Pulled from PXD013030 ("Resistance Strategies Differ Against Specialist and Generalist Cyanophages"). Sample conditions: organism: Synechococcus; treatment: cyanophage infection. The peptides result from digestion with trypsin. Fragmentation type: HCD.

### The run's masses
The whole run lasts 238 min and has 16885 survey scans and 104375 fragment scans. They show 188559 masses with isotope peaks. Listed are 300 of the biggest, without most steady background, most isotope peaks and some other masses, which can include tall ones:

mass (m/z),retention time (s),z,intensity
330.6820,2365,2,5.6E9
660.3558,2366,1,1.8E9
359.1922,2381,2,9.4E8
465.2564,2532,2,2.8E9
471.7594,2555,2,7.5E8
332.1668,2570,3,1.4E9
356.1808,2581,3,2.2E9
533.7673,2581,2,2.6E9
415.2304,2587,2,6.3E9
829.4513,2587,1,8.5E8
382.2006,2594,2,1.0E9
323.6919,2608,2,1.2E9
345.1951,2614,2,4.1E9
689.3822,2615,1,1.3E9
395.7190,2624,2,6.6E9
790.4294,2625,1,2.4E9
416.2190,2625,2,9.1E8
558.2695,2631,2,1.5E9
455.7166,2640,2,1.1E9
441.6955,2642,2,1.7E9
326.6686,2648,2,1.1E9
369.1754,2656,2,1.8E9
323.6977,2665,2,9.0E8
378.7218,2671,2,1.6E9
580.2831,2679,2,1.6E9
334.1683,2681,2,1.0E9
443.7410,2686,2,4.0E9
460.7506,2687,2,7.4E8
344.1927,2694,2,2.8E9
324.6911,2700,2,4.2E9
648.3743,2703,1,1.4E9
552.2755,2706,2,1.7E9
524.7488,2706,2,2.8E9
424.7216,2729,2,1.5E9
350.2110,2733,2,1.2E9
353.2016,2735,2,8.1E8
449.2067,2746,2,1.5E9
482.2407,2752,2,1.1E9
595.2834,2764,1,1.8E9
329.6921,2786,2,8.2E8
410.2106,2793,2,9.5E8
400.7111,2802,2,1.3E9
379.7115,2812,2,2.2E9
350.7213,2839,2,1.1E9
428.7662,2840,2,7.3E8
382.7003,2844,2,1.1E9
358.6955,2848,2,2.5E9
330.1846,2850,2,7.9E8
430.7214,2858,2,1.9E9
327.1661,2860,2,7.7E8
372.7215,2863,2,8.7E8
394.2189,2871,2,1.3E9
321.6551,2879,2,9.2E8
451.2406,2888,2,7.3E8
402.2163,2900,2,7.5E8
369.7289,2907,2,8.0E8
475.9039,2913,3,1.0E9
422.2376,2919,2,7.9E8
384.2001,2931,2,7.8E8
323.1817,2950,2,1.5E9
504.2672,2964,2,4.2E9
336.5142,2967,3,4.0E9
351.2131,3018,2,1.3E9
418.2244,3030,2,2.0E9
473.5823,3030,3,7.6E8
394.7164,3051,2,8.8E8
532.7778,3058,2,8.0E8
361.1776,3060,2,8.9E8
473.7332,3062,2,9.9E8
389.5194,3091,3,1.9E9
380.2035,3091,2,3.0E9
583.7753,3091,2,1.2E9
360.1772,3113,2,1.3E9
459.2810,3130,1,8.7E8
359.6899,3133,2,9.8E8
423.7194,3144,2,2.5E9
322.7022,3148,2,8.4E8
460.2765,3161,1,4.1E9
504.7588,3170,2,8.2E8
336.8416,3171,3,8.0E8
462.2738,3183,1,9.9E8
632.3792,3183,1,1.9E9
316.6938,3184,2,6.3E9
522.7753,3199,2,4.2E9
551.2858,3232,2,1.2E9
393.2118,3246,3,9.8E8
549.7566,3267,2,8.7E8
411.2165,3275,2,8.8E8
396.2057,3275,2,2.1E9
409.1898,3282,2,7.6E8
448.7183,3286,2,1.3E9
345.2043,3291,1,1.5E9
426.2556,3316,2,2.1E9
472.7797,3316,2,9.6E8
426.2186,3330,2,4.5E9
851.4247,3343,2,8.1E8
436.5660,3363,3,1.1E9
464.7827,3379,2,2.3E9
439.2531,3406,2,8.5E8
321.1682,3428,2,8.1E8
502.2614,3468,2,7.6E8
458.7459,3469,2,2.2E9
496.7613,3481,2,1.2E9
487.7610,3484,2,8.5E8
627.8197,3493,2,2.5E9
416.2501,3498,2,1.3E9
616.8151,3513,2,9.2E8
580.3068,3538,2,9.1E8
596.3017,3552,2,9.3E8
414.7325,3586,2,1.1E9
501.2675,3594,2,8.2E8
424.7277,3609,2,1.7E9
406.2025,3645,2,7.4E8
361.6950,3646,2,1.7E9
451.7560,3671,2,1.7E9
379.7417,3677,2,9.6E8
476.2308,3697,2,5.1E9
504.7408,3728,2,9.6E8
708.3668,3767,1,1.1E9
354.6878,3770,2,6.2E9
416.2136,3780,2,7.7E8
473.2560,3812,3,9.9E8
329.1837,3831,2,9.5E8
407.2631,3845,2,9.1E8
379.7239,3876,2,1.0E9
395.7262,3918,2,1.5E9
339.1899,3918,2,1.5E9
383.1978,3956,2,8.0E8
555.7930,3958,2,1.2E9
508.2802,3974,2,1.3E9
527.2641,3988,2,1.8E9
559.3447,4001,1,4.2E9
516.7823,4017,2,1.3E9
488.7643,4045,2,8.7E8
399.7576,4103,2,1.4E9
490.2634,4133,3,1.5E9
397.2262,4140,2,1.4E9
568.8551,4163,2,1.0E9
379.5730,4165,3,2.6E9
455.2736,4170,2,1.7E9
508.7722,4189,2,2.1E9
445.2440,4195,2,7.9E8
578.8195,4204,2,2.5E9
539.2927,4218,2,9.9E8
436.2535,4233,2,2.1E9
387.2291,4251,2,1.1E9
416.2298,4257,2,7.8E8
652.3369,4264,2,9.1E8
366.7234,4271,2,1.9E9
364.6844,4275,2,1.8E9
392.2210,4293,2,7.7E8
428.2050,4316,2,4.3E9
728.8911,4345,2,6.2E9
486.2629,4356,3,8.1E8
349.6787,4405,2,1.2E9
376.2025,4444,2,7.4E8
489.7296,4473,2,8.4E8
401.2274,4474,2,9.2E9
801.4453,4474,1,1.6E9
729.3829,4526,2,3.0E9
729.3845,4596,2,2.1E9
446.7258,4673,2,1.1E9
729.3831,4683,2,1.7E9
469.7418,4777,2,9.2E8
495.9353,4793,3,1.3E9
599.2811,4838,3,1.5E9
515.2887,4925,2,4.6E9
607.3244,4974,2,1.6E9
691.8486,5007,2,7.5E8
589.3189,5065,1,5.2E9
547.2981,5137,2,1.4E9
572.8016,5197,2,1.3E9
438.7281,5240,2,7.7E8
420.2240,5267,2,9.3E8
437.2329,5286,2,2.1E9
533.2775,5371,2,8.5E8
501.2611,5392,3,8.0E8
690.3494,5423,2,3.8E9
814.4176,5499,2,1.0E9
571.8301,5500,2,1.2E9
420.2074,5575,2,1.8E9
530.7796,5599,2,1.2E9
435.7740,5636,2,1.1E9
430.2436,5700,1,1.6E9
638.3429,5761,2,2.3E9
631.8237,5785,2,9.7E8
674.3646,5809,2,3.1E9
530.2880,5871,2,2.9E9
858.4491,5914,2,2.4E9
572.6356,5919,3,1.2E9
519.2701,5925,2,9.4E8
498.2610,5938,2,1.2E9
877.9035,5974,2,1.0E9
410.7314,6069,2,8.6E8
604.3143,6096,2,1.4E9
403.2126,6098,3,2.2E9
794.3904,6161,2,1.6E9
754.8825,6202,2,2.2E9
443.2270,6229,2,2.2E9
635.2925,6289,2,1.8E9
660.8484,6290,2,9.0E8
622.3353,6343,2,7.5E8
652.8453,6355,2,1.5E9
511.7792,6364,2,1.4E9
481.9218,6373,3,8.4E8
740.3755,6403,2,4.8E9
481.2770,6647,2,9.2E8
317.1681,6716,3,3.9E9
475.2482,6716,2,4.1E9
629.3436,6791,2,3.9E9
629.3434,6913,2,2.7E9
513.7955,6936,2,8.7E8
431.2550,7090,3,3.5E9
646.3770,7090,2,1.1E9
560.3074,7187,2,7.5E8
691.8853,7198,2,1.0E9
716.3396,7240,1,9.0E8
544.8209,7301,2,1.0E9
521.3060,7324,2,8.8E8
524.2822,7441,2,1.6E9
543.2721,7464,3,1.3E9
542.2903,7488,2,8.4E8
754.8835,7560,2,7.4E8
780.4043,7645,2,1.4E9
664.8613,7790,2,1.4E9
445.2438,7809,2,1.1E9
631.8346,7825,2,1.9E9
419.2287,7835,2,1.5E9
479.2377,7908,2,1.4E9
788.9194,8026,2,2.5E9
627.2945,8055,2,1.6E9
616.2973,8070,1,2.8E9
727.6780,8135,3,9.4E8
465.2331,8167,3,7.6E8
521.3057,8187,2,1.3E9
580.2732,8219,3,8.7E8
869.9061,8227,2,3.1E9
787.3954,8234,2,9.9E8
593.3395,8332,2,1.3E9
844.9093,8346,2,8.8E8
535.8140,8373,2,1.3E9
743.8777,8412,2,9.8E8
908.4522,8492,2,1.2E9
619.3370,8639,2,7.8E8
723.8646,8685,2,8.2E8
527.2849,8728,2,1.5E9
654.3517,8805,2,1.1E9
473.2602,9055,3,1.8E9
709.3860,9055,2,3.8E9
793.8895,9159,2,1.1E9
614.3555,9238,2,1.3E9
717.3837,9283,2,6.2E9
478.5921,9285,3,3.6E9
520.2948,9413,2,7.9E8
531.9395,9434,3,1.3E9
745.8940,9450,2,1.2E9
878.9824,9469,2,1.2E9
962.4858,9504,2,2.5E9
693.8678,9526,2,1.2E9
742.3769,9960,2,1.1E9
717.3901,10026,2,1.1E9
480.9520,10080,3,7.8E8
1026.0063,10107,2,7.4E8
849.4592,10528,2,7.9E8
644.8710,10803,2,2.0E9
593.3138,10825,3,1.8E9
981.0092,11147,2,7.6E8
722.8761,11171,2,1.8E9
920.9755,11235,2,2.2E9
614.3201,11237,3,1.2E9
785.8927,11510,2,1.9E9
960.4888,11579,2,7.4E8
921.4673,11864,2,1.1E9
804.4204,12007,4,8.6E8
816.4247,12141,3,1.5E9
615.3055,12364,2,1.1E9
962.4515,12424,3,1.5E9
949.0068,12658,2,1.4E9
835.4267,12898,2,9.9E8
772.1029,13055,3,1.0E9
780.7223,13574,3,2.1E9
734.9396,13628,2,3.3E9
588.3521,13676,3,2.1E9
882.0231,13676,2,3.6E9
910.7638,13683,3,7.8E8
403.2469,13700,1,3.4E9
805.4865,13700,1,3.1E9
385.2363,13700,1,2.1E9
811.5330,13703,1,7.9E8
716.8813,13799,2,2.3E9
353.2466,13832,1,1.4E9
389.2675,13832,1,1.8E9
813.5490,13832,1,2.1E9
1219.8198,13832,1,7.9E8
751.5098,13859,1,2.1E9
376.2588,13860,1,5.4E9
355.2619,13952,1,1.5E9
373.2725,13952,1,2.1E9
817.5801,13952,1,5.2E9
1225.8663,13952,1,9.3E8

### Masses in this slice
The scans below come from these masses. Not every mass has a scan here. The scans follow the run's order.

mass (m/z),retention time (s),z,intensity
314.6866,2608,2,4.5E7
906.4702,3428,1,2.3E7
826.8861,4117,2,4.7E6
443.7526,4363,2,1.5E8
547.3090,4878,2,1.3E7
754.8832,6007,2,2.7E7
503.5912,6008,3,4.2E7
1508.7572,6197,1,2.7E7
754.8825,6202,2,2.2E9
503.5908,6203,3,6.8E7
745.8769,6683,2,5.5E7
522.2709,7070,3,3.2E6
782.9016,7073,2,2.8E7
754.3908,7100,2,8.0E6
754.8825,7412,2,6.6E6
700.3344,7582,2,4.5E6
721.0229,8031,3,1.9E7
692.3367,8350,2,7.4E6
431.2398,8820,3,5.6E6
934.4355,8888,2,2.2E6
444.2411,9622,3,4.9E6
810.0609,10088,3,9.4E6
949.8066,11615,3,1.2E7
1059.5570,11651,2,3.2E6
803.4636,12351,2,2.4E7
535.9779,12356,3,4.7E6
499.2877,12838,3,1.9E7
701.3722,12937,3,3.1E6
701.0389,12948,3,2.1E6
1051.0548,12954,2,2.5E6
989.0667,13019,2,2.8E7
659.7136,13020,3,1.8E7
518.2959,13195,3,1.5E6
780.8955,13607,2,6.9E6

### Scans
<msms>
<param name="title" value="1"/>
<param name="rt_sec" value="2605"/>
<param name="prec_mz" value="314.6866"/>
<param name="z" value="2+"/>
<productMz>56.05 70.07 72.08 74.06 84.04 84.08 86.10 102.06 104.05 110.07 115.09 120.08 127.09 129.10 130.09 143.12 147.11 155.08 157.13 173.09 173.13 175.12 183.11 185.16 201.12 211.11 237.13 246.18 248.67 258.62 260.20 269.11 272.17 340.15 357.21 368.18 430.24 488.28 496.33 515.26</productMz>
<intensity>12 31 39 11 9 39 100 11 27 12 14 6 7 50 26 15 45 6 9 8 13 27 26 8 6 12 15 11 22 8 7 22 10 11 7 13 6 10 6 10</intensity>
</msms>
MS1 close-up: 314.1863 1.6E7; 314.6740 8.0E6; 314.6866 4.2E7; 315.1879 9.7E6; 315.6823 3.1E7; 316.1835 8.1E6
Peptide matches:
  TVAIAGP [30%]
  other [70%]
Peak annotations:
86.10	Imm-L/I
72.08	Imm-V
70.07	Imm-P
183.11	b2-H2O
173.13	a2
74.06	a1
173.09	y2
357.21	y4
201.12	b2
155.08	y2-H2O

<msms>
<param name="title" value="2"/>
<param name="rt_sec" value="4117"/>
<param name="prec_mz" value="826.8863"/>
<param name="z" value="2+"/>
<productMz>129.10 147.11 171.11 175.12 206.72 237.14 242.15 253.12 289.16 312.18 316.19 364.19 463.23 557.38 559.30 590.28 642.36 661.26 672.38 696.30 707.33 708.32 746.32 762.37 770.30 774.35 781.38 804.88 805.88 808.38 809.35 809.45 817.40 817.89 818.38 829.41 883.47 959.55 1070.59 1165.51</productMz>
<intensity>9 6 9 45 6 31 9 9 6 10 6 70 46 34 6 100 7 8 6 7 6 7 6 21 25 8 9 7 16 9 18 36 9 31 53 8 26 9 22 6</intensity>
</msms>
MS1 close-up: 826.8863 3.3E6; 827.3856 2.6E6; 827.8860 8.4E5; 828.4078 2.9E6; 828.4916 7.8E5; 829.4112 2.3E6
Peptide matches:
  (pyro)-QC(cam)GGGGGGRPNLAQAGGR [90%]
Peak annotations:
818.38	precursor-NH3++
175.12	y1
817.89	precursor-H2O++
883.47	y9
770.30	b9
289.16	y3
1165.51	b13
672.38	y7
559.30	y6

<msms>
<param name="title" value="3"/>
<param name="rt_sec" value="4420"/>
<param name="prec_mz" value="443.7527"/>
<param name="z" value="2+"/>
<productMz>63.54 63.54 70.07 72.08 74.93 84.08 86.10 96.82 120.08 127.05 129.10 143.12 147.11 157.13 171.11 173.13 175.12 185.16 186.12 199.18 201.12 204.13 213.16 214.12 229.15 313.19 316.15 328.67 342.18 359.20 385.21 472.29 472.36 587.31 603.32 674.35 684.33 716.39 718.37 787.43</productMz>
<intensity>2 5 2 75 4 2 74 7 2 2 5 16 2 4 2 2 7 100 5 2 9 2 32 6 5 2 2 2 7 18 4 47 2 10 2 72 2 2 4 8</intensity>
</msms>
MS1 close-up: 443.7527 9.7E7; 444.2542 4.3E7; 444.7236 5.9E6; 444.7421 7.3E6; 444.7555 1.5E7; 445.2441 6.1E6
Peptide matches:
  VLSDLPSR [99%]
Peak annotations:
185.16	a2
72.08	Imm-V
86.10	Imm-L/I
674.35	y6
472.29	y4
213.16	b2
359.20	y3
587.31	y5
201.12	LS internal
787.43	y7
175.12	y1
342.18	y3-NH3
385.21	y7-H2O++
70.07	Imm-P
316.15	LSD internal
328.67	y6-H2O++
173.13	LS-CO internal

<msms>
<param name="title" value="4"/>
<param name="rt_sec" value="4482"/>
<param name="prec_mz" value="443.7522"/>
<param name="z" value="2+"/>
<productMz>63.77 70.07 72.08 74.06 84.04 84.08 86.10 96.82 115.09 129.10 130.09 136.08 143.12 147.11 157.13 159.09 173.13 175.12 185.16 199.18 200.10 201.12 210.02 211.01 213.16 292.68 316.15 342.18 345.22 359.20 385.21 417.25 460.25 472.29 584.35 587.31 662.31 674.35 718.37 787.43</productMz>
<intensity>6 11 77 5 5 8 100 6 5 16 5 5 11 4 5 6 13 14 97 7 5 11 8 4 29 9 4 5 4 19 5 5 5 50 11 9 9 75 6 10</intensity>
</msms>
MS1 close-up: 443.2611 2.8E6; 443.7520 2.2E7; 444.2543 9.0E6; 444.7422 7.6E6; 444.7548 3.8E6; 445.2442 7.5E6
Same precursor as scan 3. Recurring here: scan 3's b2, y1, y3, y4, y5, y6 and y7.
Peptide matches:
  VLSDLPSR [99%]
Peak annotations:
86.10	Imm-L/I
185.16	a2
72.08	Imm-V
674.35	y6
472.29	y4
213.16	b2
359.20	y3
175.12	y1
173.13	LS-CO internal
70.07	Imm-P
201.12	LS internal
787.43	y7
587.31	y5
342.18	y3-NH3
385.21	y7-H2O++
316.15	LSD internal

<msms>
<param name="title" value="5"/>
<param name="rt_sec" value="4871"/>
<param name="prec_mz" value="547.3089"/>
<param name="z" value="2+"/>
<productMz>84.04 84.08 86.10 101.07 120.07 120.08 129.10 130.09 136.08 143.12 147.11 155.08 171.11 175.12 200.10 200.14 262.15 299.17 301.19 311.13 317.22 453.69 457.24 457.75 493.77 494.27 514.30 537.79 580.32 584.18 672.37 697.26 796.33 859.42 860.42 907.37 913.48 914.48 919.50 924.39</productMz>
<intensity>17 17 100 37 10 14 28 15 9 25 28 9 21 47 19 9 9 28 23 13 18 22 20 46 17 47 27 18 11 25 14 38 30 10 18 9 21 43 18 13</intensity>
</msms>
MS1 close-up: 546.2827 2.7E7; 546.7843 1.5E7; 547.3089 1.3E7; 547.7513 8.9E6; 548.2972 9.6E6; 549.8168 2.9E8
Peptide matches:
  (pyro)-QQALRPIER [90%]
Peak annotations:
86.10	Imm-L/I
175.12	y1
101.07	Imm-Q
514.30	y4
919.50	b8
84.04	a1
311.13	b3
580.32	b5

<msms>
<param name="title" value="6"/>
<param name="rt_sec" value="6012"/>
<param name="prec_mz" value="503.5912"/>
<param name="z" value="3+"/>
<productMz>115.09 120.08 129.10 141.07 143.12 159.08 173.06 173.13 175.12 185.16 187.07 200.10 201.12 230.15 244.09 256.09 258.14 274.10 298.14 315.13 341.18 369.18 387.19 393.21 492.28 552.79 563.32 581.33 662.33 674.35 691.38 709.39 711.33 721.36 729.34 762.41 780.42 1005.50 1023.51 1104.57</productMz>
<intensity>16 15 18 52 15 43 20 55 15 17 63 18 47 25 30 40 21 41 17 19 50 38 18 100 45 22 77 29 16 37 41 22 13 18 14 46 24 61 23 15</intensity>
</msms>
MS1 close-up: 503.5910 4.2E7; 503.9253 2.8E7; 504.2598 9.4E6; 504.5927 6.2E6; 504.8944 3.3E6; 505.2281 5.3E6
Peptide matches:
  ADSLVN(deam)GAAQAVYTK [95%]
Peak annotations:
393.21	y3-H2O
563.32	y5-H2O
187.07	b2
1005.50	y10-H2O
173.13	SL-CO internal
201.12	SL internal
762.41	y7-H2O
492.28	y4-H2O
159.08	a2
691.38	y6-H2O
274.10	b3
256.09	b3-H2O
369.18	b4-H2O
244.09	N(deam)GA internal
581.33	y5
230.15	y2-H2O
780.42	y7
1023.51	y10
709.39	y6
552.79	y11-H2O++
173.06	N(deam)G internal
315.13	N(deam)GAA internal
387.19	b4
200.10	AQ internal
129.10	y1-H2O
1104.57	y11-H2O
729.34	b8
711.33	b8-H2O

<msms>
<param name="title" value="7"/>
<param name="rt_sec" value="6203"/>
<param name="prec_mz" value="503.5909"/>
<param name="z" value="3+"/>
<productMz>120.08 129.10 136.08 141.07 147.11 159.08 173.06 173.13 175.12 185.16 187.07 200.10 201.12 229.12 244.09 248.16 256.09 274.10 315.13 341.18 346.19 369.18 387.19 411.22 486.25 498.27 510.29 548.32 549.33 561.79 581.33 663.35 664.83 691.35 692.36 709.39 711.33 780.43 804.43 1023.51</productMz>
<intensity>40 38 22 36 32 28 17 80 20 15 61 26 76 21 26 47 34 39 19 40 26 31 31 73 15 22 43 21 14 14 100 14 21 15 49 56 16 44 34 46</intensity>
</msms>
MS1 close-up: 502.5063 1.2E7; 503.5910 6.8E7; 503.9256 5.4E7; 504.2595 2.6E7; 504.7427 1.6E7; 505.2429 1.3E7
Same precursor as scan 6, but 3 min later. Shared peaks include that scan's b2, b3, b4, y5, y6, y7 and y10.
Peptide matches:
  ADSLVN(deam)GAAQAVYTK [95%]
Peak annotations:
581.33	y5
173.13	SL-CO internal
201.12	SL internal
411.22	y3
187.07	b2
709.39	y6
692.36	y6-NH3
248.16	y2
1023.51	y10
780.43	y7
510.29	y4
274.10	b3
129.10	y1-H2O
256.09	b3-H2O
147.11	y1
387.19	b4
369.18	b4-H2O
159.08	a2
346.19	y6-H2O++
200.10	AQ internal
244.09	N(deam)GA internal
136.08	Imm-Y
315.13	N(deam)GAA internal
173.06	N(deam)G internal
711.33	b8-H2O
486.25	b5
561.79	y11++

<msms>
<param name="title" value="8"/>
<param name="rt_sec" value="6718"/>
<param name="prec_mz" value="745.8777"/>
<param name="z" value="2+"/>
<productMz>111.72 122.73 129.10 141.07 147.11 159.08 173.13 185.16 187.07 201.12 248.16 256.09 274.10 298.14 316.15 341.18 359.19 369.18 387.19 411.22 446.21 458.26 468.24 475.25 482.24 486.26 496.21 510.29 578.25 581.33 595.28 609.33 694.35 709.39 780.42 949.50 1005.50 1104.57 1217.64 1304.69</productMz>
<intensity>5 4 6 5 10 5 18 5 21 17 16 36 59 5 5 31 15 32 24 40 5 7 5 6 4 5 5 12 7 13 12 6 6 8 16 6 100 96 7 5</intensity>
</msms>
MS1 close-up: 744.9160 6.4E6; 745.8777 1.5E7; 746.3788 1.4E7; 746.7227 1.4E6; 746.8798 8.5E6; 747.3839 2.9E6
Relative to scan 7, the neutral mass is about 18.01 Da lighter. Recurring here: scan 7's b5, y1, y2, y3, y4, y5, y6 and y7. Moved by the same mass: scan 7's y10 to 1005.50.
Peptide matches:
  ADSLVN(-nh3)GAAQAVYTK [70%]
  other [30%]
Peak annotations:
1005.50	y10
1104.57	y11
274.10	b3
411.22	y3
256.09	b3-H2O
369.18	b4-H2O
387.19	b4
187.07	b2
173.13	SL-CO internal
201.12	SL internal
780.42	y7
248.16	y2
359.19	a4
581.33	y5
510.29	y4
147.11	y1
709.39	y6
1217.64	y12
458.26	a5
609.33	y12++
129.10	y1-H2O
486.26	b5
316.15	DSL internal
468.24	b5-H2O
298.14	DSL-H2O internal
1304.69	y13
159.08	a2

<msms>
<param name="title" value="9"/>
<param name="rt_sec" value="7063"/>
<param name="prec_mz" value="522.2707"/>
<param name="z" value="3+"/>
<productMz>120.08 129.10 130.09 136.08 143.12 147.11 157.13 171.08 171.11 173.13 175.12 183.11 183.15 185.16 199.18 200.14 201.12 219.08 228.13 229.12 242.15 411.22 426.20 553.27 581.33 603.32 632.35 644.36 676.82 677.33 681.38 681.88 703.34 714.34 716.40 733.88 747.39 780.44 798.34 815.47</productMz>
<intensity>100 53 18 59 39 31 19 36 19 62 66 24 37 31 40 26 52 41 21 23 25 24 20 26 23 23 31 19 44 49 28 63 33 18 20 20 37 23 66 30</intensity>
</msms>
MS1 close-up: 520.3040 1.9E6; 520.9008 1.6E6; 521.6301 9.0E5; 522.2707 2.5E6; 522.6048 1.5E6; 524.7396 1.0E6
Peptide matches:
  (cam)-ADSLVNGAAQAVYTK [35%]
  AD(cam)SLVNGAAQAVYTK [5%]
  other [60%]
The doubt is over which residue is modified.
Peak annotations (first sequence):
136.08	Imm-Y
129.10	y1-H2O
147.11	y1
411.22	y3
780.44	y7
581.33	y5
426.20	b4-H2O
714.34	b7
130.09	y1-NH3

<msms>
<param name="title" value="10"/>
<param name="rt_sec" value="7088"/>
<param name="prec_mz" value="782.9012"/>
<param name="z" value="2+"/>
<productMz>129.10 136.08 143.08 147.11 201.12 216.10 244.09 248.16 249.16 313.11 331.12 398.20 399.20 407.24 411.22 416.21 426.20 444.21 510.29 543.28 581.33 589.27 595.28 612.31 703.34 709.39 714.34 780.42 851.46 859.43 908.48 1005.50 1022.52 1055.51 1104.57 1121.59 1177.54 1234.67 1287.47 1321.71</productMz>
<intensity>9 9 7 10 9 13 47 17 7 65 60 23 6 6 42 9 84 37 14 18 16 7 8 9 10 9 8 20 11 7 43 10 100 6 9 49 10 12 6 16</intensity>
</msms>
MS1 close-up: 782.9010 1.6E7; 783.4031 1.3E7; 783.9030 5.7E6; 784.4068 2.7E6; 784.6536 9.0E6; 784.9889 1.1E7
Relative to scan 6, this peptide measures about 56.04 Da heavier. Shared peaks include that scan's y5, y6 and y7.
Peptide matches:
  (cam)-ADSLVNGAAQAVYTK [70%]
  other [30%]
Peak annotations:
1022.52	y10
426.20	b4-H2O
313.11	b3-H2O
331.12	b3
1121.59	y11
244.09	b2
908.48	y9
411.22	y3
444.21	b4
780.42	y7
543.28	b5
248.16	y2
1321.71	y13
581.33	y5
510.29	y4
216.10	a2
1234.67	y12
851.46	y8
147.11	y1
1005.50	y10-NH3
709.39	y6
416.21	a4
136.08	Imm-Y
1104.57	y11-NH3
129.10	y1-H2O
201.12	SL internal
714.34	b7
143.08	AA internal
1055.51	b11

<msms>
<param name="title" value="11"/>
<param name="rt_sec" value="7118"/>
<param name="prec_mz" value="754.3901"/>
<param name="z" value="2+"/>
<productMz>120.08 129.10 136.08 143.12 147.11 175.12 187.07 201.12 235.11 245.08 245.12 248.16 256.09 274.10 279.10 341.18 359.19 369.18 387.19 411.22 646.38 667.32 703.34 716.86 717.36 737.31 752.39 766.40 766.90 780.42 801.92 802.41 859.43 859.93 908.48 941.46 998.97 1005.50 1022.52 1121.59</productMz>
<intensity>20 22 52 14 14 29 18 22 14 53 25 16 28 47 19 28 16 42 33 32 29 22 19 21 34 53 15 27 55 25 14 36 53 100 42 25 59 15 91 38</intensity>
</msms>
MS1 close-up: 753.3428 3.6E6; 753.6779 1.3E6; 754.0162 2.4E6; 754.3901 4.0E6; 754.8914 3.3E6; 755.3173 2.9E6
Compared with scan 7, this peptide measures about 0.99 Da lighter. Shared peaks include that scan's b2, b3, b4, y1, y2, y3 and y7. Shifted by that mass: that scan's y10 to 1022.52.
Peptide matches:
  ADSLVNGAAQAVYTK [99%]
Peak annotations:
1022.52	y10
136.08	Imm-Y
274.10	b3
369.18	b4-H2O
908.48	y9
1121.59	y11
387.19	b4
411.22	y3
256.09	b3-H2O
780.42	y7
129.10	y1-H2O
187.07	b2
248.16	y2
359.19	a4
1005.50	y10-NH3
147.11	y1

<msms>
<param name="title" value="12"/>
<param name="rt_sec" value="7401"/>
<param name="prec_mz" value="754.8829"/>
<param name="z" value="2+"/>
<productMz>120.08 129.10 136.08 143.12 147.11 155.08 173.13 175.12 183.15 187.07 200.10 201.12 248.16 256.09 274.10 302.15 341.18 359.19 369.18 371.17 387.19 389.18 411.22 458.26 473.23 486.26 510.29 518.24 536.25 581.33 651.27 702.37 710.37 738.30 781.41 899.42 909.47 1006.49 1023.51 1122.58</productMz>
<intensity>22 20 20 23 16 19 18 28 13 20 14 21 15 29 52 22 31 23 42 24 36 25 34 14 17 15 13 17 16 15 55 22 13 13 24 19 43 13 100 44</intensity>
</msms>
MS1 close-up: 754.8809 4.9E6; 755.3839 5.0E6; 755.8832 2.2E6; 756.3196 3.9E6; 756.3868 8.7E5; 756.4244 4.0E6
The same neutral mass as scan 7, in a different charge state, but 20 min later. A modification may sit on another residue here, which would move the fragments between the two sites. Shared peaks include that scan's b4, b5, y1, y2, y3, y4, y5 and y10.
Peptide matches:
  ADSLVNGAAQ(deam)AVYTK [99%]
Peak annotations:
1023.51	y10
274.10	b3
1122.58	y11
909.47	y9
369.18	b4-H2O
387.19	b4
411.22	y3
256.09	b3-H2O
781.41	y7
359.19	a4
201.12	SL internal
136.08	Imm-Y
187.07	b2
129.10	y1-H2O
173.13	SL-CO internal
147.11	y1
581.33	y5
486.26	b5
248.16	y2
458.26	a5
200.10	GAA internal
1006.49	y10-NH3
510.29	y4
710.37	y6

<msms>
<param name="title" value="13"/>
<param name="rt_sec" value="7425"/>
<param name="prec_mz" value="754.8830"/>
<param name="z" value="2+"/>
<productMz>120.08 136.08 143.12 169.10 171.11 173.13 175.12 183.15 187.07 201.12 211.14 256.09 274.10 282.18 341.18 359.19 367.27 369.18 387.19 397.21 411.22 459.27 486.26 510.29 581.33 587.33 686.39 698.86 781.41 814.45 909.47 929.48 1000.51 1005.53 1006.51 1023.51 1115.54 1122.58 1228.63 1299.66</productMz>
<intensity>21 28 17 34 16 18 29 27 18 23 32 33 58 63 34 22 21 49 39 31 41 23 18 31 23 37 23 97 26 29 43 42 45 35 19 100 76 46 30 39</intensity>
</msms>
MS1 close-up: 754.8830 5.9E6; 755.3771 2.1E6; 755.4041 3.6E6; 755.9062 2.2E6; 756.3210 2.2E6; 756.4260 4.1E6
The same precursor as scan 12 and at about the same time. The peaks in common include that scan's b5, y3, y4, y5, y7, y9, y10 and y11.
Peptide matches:
  ADSLVNGAAQ(deam)AVYTK [95%]
Peak annotations:
1023.51	y10
274.10	b3
369.18	b4-H2O
1122.58	y11
909.47	y9
411.22	y3
387.19	b4
256.09	b3-H2O
510.29	y4
136.08	Imm-Y
781.41	y7
581.33	y5
359.19	a4
486.26	b5
187.07	b2

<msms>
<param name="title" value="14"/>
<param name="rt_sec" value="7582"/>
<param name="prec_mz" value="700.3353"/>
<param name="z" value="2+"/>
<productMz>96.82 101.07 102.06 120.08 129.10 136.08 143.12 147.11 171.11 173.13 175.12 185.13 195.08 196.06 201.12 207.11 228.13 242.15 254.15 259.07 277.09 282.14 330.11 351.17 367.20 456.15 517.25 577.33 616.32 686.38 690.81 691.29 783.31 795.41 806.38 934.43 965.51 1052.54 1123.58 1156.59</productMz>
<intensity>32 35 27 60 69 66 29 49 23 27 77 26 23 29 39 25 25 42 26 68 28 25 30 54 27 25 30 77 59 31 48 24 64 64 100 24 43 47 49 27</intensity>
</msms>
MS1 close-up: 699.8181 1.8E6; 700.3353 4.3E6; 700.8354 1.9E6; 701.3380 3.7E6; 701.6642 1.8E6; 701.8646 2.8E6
Peptide matches:
  EM(ox)ASGLSMPIGYK [99%]
Peak annotations:
577.33	y5
129.10	y1-H2O
259.07	b2-H2O
136.08	Imm-Y
795.41	y7
1123.58	y11
147.11	y1
1052.54	y10
965.51	y9
330.11	b3-H2O
277.09	b2
367.20	y3
102.06	a1

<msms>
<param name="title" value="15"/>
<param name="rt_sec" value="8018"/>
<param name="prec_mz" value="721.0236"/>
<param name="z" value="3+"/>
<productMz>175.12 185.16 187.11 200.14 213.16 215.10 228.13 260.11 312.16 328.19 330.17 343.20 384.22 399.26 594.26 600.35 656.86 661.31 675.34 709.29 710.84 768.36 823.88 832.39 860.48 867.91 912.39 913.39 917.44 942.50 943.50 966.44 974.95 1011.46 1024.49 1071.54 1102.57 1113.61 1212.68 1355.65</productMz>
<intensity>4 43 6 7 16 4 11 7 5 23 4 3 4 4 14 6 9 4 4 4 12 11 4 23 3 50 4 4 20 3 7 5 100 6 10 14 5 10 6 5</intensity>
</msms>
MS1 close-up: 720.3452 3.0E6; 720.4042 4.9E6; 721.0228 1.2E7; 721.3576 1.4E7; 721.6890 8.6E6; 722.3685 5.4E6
Peptide matches:
  LVDVAQDVIVREDDC(cam)GTTR [99%]
Peak annotations:
974.95	y17++
867.91	y15++
185.16	a2
328.19	b3
832.39	y14++
917.44	y16++
213.16	b2
594.26	y5
710.84	y12++
768.36	y13++
1024.49	y18++
187.11	VD-CO internal
966.44	y17-NH3++
661.31	y11++
823.88	y14-NH3++
709.29	y6
215.10	VD internal
175.12	y1

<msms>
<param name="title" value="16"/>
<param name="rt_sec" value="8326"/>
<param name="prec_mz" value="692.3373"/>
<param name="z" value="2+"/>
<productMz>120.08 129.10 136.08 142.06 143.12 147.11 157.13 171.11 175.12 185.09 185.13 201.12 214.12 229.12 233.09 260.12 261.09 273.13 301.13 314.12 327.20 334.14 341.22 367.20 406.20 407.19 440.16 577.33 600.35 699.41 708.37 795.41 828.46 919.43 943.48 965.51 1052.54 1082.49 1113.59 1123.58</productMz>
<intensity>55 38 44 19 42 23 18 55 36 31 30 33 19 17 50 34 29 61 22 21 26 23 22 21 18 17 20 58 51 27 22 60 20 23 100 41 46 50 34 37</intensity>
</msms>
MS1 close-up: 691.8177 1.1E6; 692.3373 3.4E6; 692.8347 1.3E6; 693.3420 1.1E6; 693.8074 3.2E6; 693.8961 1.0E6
Compared with scan 14, the neutral mass is about 16.00 Da lighter. The peaks in common include that scan's y1, y3, y5, y7, y9, y10 and y11. Moved by the same mass: scan 14's b2 to 261.09.
Peptide matches:
  EMASGLSMPIGYK [99%]
Peak annotations:
795.41	y7
577.33	y5
233.09	a2
1052.54	y10
136.08	Imm-Y
965.51	y9
129.10	y1-H2O
1123.58	y11
261.09	b2
147.11	y1
708.37	y6
314.12	b3-H2O
367.20	y3

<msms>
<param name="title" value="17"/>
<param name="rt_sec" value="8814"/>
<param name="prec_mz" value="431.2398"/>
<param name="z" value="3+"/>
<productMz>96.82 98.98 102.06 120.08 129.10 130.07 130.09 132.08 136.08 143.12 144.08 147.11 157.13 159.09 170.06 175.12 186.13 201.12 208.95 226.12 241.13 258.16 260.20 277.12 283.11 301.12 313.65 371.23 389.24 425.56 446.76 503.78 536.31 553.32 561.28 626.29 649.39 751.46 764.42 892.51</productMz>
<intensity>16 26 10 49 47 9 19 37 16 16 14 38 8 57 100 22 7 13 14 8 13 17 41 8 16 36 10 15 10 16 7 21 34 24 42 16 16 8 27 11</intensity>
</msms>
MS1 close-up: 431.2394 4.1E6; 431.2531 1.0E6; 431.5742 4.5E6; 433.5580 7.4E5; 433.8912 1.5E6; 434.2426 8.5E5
Peptide matches:
  WVNKDLFELK [99%]
Peak annotations:
159.09	Imm-W
120.08	Imm-F
129.10	y1-H2O
260.20	y2
147.11	y1
536.31	y4
764.42	y6
553.32	y9++
503.78	y8++
130.09	y1-NH3
258.16	a2
649.39	y5
626.29	b5-NH3
425.56	precursor-NH3+++
371.23	y3-H2O
892.51	y7
389.24	y3
102.06	Imm-E
313.65	b5-NH3++
277.12	FE internal
446.76	y7++

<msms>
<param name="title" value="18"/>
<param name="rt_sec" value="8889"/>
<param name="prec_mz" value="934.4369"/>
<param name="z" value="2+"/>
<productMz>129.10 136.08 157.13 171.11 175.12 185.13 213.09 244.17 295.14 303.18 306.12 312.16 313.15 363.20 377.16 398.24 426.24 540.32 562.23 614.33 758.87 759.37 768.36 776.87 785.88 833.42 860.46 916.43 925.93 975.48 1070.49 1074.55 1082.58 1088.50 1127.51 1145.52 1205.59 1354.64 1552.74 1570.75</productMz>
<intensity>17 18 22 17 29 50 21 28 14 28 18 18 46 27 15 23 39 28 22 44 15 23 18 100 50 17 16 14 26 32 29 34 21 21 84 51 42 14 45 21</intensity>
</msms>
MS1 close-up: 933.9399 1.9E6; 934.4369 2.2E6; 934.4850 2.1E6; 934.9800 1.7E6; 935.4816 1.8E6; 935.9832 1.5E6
Peptide matches:
  SFDPDVMVDNQAAISTR with an M+2 precursor [90%]
Peak annotations:
1205.59	y11
1074.55	y10
975.48	y9
175.12	y1
363.20	y3
759.37	y14++ 13C
860.46	y8
758.87	y14++

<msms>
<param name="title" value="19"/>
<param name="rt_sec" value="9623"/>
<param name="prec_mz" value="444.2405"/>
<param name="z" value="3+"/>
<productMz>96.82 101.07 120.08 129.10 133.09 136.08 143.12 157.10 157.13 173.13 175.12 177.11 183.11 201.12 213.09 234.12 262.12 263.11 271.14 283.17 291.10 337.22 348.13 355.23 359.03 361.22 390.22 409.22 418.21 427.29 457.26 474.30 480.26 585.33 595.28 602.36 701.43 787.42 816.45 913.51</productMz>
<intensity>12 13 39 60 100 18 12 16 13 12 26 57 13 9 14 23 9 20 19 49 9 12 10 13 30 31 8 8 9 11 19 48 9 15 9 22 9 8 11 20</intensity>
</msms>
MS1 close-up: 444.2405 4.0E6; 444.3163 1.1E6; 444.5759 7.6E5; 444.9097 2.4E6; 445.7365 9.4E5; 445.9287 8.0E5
Peptide matches:
  GVNFPDVQLSVR [99%]
Peak annotations:
129.10	a2
474.30	y4
120.08	Imm-F
361.22	y3
175.12	y1
234.12	NF-CO internal
602.36	y5
913.51	y8
457.26	y8++
271.14	b3
157.10	b2
585.33	y5-NH3
213.09	PD internal
101.07	Imm-Q
183.11	LS-H2O internal
173.13	LS-CO internal
816.45	y7
701.43	y6
418.21	b4
201.12	LS internal
262.12	NF internal
390.22	a4

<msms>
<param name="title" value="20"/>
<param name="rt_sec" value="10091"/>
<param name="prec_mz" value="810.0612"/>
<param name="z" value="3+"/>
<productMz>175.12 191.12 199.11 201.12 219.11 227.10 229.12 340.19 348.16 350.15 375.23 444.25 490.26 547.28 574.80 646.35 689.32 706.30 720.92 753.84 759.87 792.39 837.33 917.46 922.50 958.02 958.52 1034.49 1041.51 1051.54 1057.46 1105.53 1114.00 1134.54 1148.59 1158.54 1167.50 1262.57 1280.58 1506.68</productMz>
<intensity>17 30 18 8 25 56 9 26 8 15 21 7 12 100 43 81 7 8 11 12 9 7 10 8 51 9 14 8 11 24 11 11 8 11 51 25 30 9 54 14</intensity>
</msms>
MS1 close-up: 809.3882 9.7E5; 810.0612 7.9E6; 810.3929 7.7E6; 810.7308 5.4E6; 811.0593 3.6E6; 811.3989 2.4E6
Peptide matches:
  AFETEQMKSDLPEIYVGDTVR [99%]
Peak annotations:
547.28	y5
646.35	y6
227.10	PE internal
1280.58	b11
1148.59	y10
922.50	y8
574.80	y10++
1167.50	b10
191.12	a2
340.19	LPE internal
219.11	b2
1051.54	y9
375.23	y3
199.11	PE-CO internal
175.12	y1
1506.68	b13
490.26	y4
753.84	b13++
1105.53	y19++
229.12	DL internal
1262.57	b11-H2O
706.30	b6
348.16	b3
201.12	TV internal
917.46	y16-NH3++
689.32	b12++
792.39	y7-NH3
444.25	KSDL internal

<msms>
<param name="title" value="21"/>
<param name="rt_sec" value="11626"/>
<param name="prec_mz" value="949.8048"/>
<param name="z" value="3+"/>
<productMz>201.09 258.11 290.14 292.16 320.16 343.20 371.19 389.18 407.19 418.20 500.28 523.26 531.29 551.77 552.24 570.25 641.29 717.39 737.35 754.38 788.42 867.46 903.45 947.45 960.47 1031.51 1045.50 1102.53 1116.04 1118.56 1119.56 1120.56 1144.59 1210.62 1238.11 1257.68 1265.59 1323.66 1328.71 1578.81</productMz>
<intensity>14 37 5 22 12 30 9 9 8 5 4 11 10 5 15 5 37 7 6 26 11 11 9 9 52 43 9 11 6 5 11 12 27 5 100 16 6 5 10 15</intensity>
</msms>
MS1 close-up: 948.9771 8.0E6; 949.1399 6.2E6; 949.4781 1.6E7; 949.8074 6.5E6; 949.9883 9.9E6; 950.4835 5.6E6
Peptide matches:
  AEGIPFTSFRPTYIYGPGNYNPVER with an M+2 precursor [90%]
Peak annotations:
1238.11	y21++
258.11	b3
343.20	a4
201.09	b2
1102.53	y10
523.26	y9++
1045.50	y9
371.19	b4
1116.04	y19++
1265.59	y11
551.77	y10++
500.28	y4

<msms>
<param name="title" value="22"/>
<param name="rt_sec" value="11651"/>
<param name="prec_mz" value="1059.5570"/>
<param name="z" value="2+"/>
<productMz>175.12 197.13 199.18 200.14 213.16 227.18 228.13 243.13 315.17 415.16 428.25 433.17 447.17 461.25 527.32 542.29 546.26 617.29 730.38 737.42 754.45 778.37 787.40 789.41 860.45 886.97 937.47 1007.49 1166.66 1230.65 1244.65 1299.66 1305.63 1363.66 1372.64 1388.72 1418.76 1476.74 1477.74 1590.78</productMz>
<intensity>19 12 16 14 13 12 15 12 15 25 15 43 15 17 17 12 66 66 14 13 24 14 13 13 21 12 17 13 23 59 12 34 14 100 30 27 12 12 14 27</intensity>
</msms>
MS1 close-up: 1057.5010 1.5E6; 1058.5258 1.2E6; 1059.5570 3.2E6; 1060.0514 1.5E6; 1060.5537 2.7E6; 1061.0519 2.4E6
Peptide matches:
  LVTNVNLPLM(ox)LDSTEWQK with an M+1 precursor [90%]
Peak annotations:
1363.66	y11
1299.66	y11-CH4SO
1590.78	y13
754.45	b7
527.32	b5
461.25	y3
315.17	VTN internal
428.25	b4
778.37	y6
1477.74	y12 13C
213.16	b2
737.42	b7-NH3
1476.74	y12

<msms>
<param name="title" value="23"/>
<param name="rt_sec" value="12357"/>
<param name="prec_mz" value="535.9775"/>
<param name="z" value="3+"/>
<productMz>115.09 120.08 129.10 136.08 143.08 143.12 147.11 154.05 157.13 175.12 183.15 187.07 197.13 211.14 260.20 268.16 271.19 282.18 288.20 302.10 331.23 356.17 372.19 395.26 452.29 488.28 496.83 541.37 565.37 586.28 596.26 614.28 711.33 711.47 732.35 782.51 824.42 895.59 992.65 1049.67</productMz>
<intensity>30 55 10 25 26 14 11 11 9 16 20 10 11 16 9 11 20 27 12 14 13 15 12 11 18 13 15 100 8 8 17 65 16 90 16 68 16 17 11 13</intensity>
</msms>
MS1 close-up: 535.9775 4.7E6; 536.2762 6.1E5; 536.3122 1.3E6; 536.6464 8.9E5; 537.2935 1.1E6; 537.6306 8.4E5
Peptide matches:
  AAGEDLGPLAGLPLAIK [99%]
Peak annotations:
541.37	y5
711.47	y7
782.51	y8
614.28	b7
115.09	a2
282.18	PLA internal
143.08	b2
271.19	y5++
183.15	PL-CO internal
452.29	PLAGL internal
596.26	b7-H2O
895.59	y9
824.42	b9
711.33	b8
211.14	PL internal
496.83	y10++
302.10	GED internal
1049.67	y11
331.23	y3
147.11	y1
268.16	LGP internal
395.26	LPLA internal
992.65	y10
187.07	GE internal
129.10	y1-H2O
260.20	y2
586.28	a7

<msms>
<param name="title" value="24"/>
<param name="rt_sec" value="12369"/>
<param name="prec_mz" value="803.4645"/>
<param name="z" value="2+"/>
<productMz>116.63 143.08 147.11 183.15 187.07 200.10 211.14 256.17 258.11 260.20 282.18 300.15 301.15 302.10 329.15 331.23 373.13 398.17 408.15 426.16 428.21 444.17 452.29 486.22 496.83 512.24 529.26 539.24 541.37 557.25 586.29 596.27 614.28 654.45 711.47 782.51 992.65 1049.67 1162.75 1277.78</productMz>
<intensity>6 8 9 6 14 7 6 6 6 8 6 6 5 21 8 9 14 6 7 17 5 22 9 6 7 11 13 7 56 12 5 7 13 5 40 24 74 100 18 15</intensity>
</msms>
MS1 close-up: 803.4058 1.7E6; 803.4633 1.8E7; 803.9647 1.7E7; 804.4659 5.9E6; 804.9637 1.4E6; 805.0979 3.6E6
The same neutral mass as scan 23, in a different charge state and at about the same time. The peaks in common include that scan's y2, y3, y5, y7, y8, y10, y10++ and y11.
Peptide matches:
  AAGEDLGPLAGLPLAIK [99%]
Peak annotations:
1049.67	y11
992.65	y10
541.37	y5
711.47	y7
782.51	y8
444.17	b5
302.10	GED internal
1162.75	y12
426.16	b5-H2O
1277.78	y13
187.07	GE internal
373.13	AGED internal
529.26	a6
614.28	b7
557.25	b6
331.23	y3
147.11	y1
452.29	PLAGL internal
143.08	b2
329.15	b4
260.20	y2
539.24	b6-H2O
596.27	b7-H2O
496.83	y10++
200.10	b3
258.11	AGE internal
211.14	PL internal
282.18	PLA internal
183.15	PL-CO internal
301.15	a4
654.45	y6
586.29	a7

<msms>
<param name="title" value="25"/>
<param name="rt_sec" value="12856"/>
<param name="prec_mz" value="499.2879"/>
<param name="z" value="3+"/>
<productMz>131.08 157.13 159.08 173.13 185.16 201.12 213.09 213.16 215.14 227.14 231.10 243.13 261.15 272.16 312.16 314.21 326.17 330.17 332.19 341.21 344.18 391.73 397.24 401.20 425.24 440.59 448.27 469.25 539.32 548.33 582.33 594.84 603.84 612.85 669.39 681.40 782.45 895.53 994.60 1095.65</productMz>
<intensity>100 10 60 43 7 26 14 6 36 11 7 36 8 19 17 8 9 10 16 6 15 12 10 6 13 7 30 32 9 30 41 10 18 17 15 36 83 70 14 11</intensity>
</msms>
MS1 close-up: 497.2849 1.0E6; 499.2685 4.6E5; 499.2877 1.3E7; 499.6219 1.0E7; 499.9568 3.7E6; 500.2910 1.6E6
Peptide matches:
  SALETVLTVLHAGGK [99%]
Peak annotations:
131.08	y3++
782.45	y8
895.53	y9
159.08	b2
173.13	TV-CO internal
582.33	y6
215.14	LT internal
243.13	LE internal
681.40	y7
469.25	y5
548.33	y11++
448.27	y9++
201.12	TV internal
272.16	b3
603.84	y12-H2O++
312.16	ETV-H2O internal
612.85	y12++
332.19	y4
669.39	y13++
344.18	LET internal
994.60	y10
213.09	ET-H2O internal
391.73	y8++
1095.65	y11
330.17	ETV internal
326.17	LET-H2O internal
539.32	y11-H2O++
314.21	TVL internal
261.15	y3
185.16	VL-CO internal
231.10	ET internal
341.21	y7++
401.20	b4
213.16	VL internal

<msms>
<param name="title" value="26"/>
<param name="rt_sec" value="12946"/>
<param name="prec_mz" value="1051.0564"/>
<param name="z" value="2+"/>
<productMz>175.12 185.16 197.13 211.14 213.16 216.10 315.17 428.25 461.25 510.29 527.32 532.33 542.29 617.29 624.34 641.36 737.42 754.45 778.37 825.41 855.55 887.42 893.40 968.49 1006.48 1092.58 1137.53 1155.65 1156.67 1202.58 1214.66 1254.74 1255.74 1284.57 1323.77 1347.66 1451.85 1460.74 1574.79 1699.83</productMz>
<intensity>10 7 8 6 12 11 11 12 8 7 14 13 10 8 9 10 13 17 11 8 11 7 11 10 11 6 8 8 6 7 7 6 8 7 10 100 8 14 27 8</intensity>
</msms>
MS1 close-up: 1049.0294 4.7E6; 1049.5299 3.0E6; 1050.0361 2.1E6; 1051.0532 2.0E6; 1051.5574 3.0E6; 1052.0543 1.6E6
Peptide matches:
  LVTNVNLPLMLDSTEWQK [99%]
Peak annotations:
1347.66	y11
1574.79	y13
754.45	b7
527.32	b5
1460.74	y12
737.42	b7-NH3
428.25	b4
213.16	b2
315.17	VTN internal
216.10	TN internal
893.40	y7
778.37	y6
1006.48	y8
641.36	b6
624.34	b6-NH3
1137.53	y9
617.29	y10-NH3++
461.25	y3
185.16	a2
510.29	b5-NH3
211.14	LP internal

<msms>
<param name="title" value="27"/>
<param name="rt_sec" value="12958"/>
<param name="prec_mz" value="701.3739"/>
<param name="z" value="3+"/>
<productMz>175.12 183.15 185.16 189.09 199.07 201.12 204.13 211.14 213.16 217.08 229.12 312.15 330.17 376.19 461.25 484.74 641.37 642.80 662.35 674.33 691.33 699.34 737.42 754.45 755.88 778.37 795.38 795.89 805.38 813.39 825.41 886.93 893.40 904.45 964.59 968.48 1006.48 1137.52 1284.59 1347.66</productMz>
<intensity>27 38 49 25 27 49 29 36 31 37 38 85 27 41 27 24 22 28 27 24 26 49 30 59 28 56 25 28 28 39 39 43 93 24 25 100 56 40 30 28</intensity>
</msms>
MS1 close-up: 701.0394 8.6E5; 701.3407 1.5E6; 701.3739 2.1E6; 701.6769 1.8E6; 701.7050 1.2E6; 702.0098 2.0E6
Peptide matches:
  LVTNVNLPLMLDSTEWQK with an M+1 precursor [99%]
Peak annotations:
893.40	y7
754.45	b7
1006.48	y8
778.37	y6
185.16	a2
1137.52	y9
213.16	b2
737.42	b7-NH3
1347.66	y11
461.25	y3
964.59	b9
674.33	y11++
641.37	b6

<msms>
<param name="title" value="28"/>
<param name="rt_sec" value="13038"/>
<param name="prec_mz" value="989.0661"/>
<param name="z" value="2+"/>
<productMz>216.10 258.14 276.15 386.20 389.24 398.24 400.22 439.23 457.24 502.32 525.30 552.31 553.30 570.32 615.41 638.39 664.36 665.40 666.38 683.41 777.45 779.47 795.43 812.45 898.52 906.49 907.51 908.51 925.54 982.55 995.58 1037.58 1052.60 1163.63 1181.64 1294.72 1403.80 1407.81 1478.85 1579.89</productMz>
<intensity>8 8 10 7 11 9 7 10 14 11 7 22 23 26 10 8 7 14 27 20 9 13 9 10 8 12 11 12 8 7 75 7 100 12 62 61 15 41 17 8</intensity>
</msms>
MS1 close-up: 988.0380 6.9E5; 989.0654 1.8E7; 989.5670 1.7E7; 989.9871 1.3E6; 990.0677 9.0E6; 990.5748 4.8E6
Peptide matches:
  IGLNTALLEGPPGELLIEK [99%]
Peak annotations:
1052.60	y10
995.58	y9
1181.64	y11
1294.72	y12
1407.81	y13
666.38	b7-NH3
570.32	b6
553.30	b6-NH3
552.31	b6-H2O
683.41	b7
1478.85	y14
665.40	b7-H2O
779.47	b8-NH3
908.51	b9-NH3
1163.63	y11-H2O
389.24	y3
502.32	y4
276.15	y2
615.41	y5
398.24	b4
898.52	y8
1579.89	y15
925.54	b9
258.14	y2-H2O
216.10	NT internal
386.20	GLNT internal
982.55	b10
400.22	LNTA internal

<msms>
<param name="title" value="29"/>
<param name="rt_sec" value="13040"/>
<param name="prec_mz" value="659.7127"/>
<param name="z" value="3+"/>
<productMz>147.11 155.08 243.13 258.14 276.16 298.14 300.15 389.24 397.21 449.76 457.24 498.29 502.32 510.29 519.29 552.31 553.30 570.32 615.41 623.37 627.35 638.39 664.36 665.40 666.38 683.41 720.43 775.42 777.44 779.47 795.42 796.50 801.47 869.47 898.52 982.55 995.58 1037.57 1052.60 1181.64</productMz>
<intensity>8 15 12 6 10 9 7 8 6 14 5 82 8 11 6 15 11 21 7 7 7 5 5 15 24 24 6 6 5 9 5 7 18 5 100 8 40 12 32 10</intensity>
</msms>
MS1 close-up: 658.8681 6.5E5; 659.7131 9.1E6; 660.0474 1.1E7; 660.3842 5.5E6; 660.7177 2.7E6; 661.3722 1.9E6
Same neutral mass as scan 28, in a different charge state and at about the same time. Recurring here: that scan's y2, y3, y4, y5, y8, y9, y10 and y11.
Peptide matches:
  IGLNTALLEGPPGELLIEK [99%]
Peak annotations:
898.52	y8
498.29	y9++
995.58	y9
1052.60	y10
683.41	b7
666.38	b7-NH3
570.32	b6
801.47	y7
552.31	b6-H2O
665.40	b7-H2O
155.08	GP internal
449.76	y8++
243.13	LE internal
553.30	b6-NH3
510.29	PGELL internal
1181.64	y11
276.16	y2
779.47	b8-NH3
982.55	b10
502.32	y4
147.11	y1
389.24	y3
615.41	y5
623.37	PGELLI internal
300.15	LEG internal
397.21	LEGP internal
258.14	y2-H2O

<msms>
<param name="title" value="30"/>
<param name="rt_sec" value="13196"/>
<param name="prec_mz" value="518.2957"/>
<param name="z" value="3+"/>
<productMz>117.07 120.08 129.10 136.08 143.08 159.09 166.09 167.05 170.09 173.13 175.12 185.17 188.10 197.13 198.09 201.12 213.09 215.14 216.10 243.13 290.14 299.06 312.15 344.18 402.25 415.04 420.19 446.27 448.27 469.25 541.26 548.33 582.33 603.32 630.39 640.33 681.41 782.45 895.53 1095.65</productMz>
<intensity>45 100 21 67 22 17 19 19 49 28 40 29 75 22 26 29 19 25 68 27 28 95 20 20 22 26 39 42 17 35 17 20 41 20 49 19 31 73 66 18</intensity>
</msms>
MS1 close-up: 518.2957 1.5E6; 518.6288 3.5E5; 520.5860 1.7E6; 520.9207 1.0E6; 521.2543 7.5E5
Relative to scan 25, this peptide measures about 57.02 Da heavier. Shared peaks include scan 25's y5, y6, y7, y8, y9, y9++, y11 and y11++. Moved by the same mass: scan 25's b2 to 216.10.
Peptide matches:
  (cam)-SALETVLTVLHAGGK [60%]
  other [40%]
Peak annotations:
188.10	a2
782.45	y8
216.10	b2
895.53	y9
117.07	a1
582.33	y6
469.25	y5
681.41	y7
198.09	b2-H2O
129.10	y1-H2O
548.33	y11++
344.18	LET internal
640.33	b6-H2O
1095.65	y11
448.27	y9++
541.26	b5-H2O

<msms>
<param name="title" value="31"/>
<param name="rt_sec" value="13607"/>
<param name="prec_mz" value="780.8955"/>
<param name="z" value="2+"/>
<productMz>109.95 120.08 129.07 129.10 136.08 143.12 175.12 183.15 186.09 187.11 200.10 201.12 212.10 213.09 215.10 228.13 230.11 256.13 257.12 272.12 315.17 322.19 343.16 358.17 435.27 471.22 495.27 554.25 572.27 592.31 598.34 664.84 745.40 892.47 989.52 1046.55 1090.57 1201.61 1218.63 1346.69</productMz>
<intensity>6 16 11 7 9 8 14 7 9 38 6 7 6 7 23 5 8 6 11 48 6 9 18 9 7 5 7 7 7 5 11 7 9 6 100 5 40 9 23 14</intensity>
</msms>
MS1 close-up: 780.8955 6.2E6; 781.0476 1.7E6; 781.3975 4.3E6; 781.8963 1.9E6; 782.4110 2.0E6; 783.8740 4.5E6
Peptide matches:
  DVGAQTPFFYIFR [99%]
Peak annotations:
989.52	y7
272.12	b3
1090.57	y8
187.11	a2
215.10	b2
1218.63	y9
343.16	b4
120.08	Imm-F
1346.69	y11
175.12	y1
598.34	y4
257.12	GAQ internal
129.07	GA internal
322.19	y2
745.40	y5
136.08	Imm-Y
358.17	GAQT internal
1201.61	y9-NH3
230.11	QT internal
572.27	b6
664.84	y11-H2O++
435.27	y3
495.27	y7++
554.25	b6-H2O
892.47	y6
315.17	a4
200.10	AQ internal
212.10	QT-H2O internal
471.22	b5
228.13	VGA internal

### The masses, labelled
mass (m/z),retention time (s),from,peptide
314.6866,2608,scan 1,TVAIAGP (only a guess)
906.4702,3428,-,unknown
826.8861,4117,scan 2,(pyro)-QC(cam)GGGGGGRPNLAQAGGR
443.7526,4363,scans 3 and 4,VLSDLPSR
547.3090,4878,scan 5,(pyro)-QQALRPIER
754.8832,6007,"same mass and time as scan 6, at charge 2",ADSLVN(deam)GAAQAVYTK
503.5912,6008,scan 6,ADSLVN(deam)GAAQAVYTK
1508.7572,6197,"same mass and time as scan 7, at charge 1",ADSLVN(deam)GAAQAVYTK
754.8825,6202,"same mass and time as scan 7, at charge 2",ADSLVN(deam)GAAQAVYTK
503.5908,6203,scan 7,ADSLVN(deam)GAAQAVYTK
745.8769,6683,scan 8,ADSLVN(-nh3)GAAQAVYTK (uncertain)
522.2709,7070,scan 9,(cam)-ADSLVNGAAQAVYTK (only a guess)
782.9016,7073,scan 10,(cam)-ADSLVNGAAQAVYTK (uncertain)
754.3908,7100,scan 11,ADSLVNGAAQAVYTK
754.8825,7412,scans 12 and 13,ADSLVNGAAQ(deam)AVYTK
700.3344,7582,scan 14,EM(ox)ASGLSMPIGYK
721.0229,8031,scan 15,LVDVAQDVIVREDDC(cam)GTTR
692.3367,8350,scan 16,EMASGLSMPIGYK
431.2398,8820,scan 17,WVNKDLFELK
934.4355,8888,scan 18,SFDPDVMVDNQAAISTR with an M+2 precursor
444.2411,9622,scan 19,GVNFPDVQLSVR
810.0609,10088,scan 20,AFETEQMKSDLPEIYVGDTVR
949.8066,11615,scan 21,AEGIPFTSFRPTYIYGPGNYNPVER with an M+2 precursor
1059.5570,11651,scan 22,LVTNVNLPLM(ox)LDSTEWQK with an M+1 precursor
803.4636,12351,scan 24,AAGEDLGPLAGLPLAIK
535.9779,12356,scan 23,AAGEDLGPLAGLPLAIK
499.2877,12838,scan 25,SALETVLTVLHAGGK
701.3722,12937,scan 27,LVTNVNLPLMLDSTEWQK with an M+1 precursor
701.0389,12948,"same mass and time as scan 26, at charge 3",LVTNVNLPLMLDSTEWQK
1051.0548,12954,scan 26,LVTNVNLPLMLDSTEWQK
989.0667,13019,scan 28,IGLNTALLEGPPGELLIEK
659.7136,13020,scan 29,IGLNTALLEGPPGELLIEK
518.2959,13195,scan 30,(cam)-SALETVLTVLHAGGK (uncertain)
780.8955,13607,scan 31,DVGAQTPFFYIFR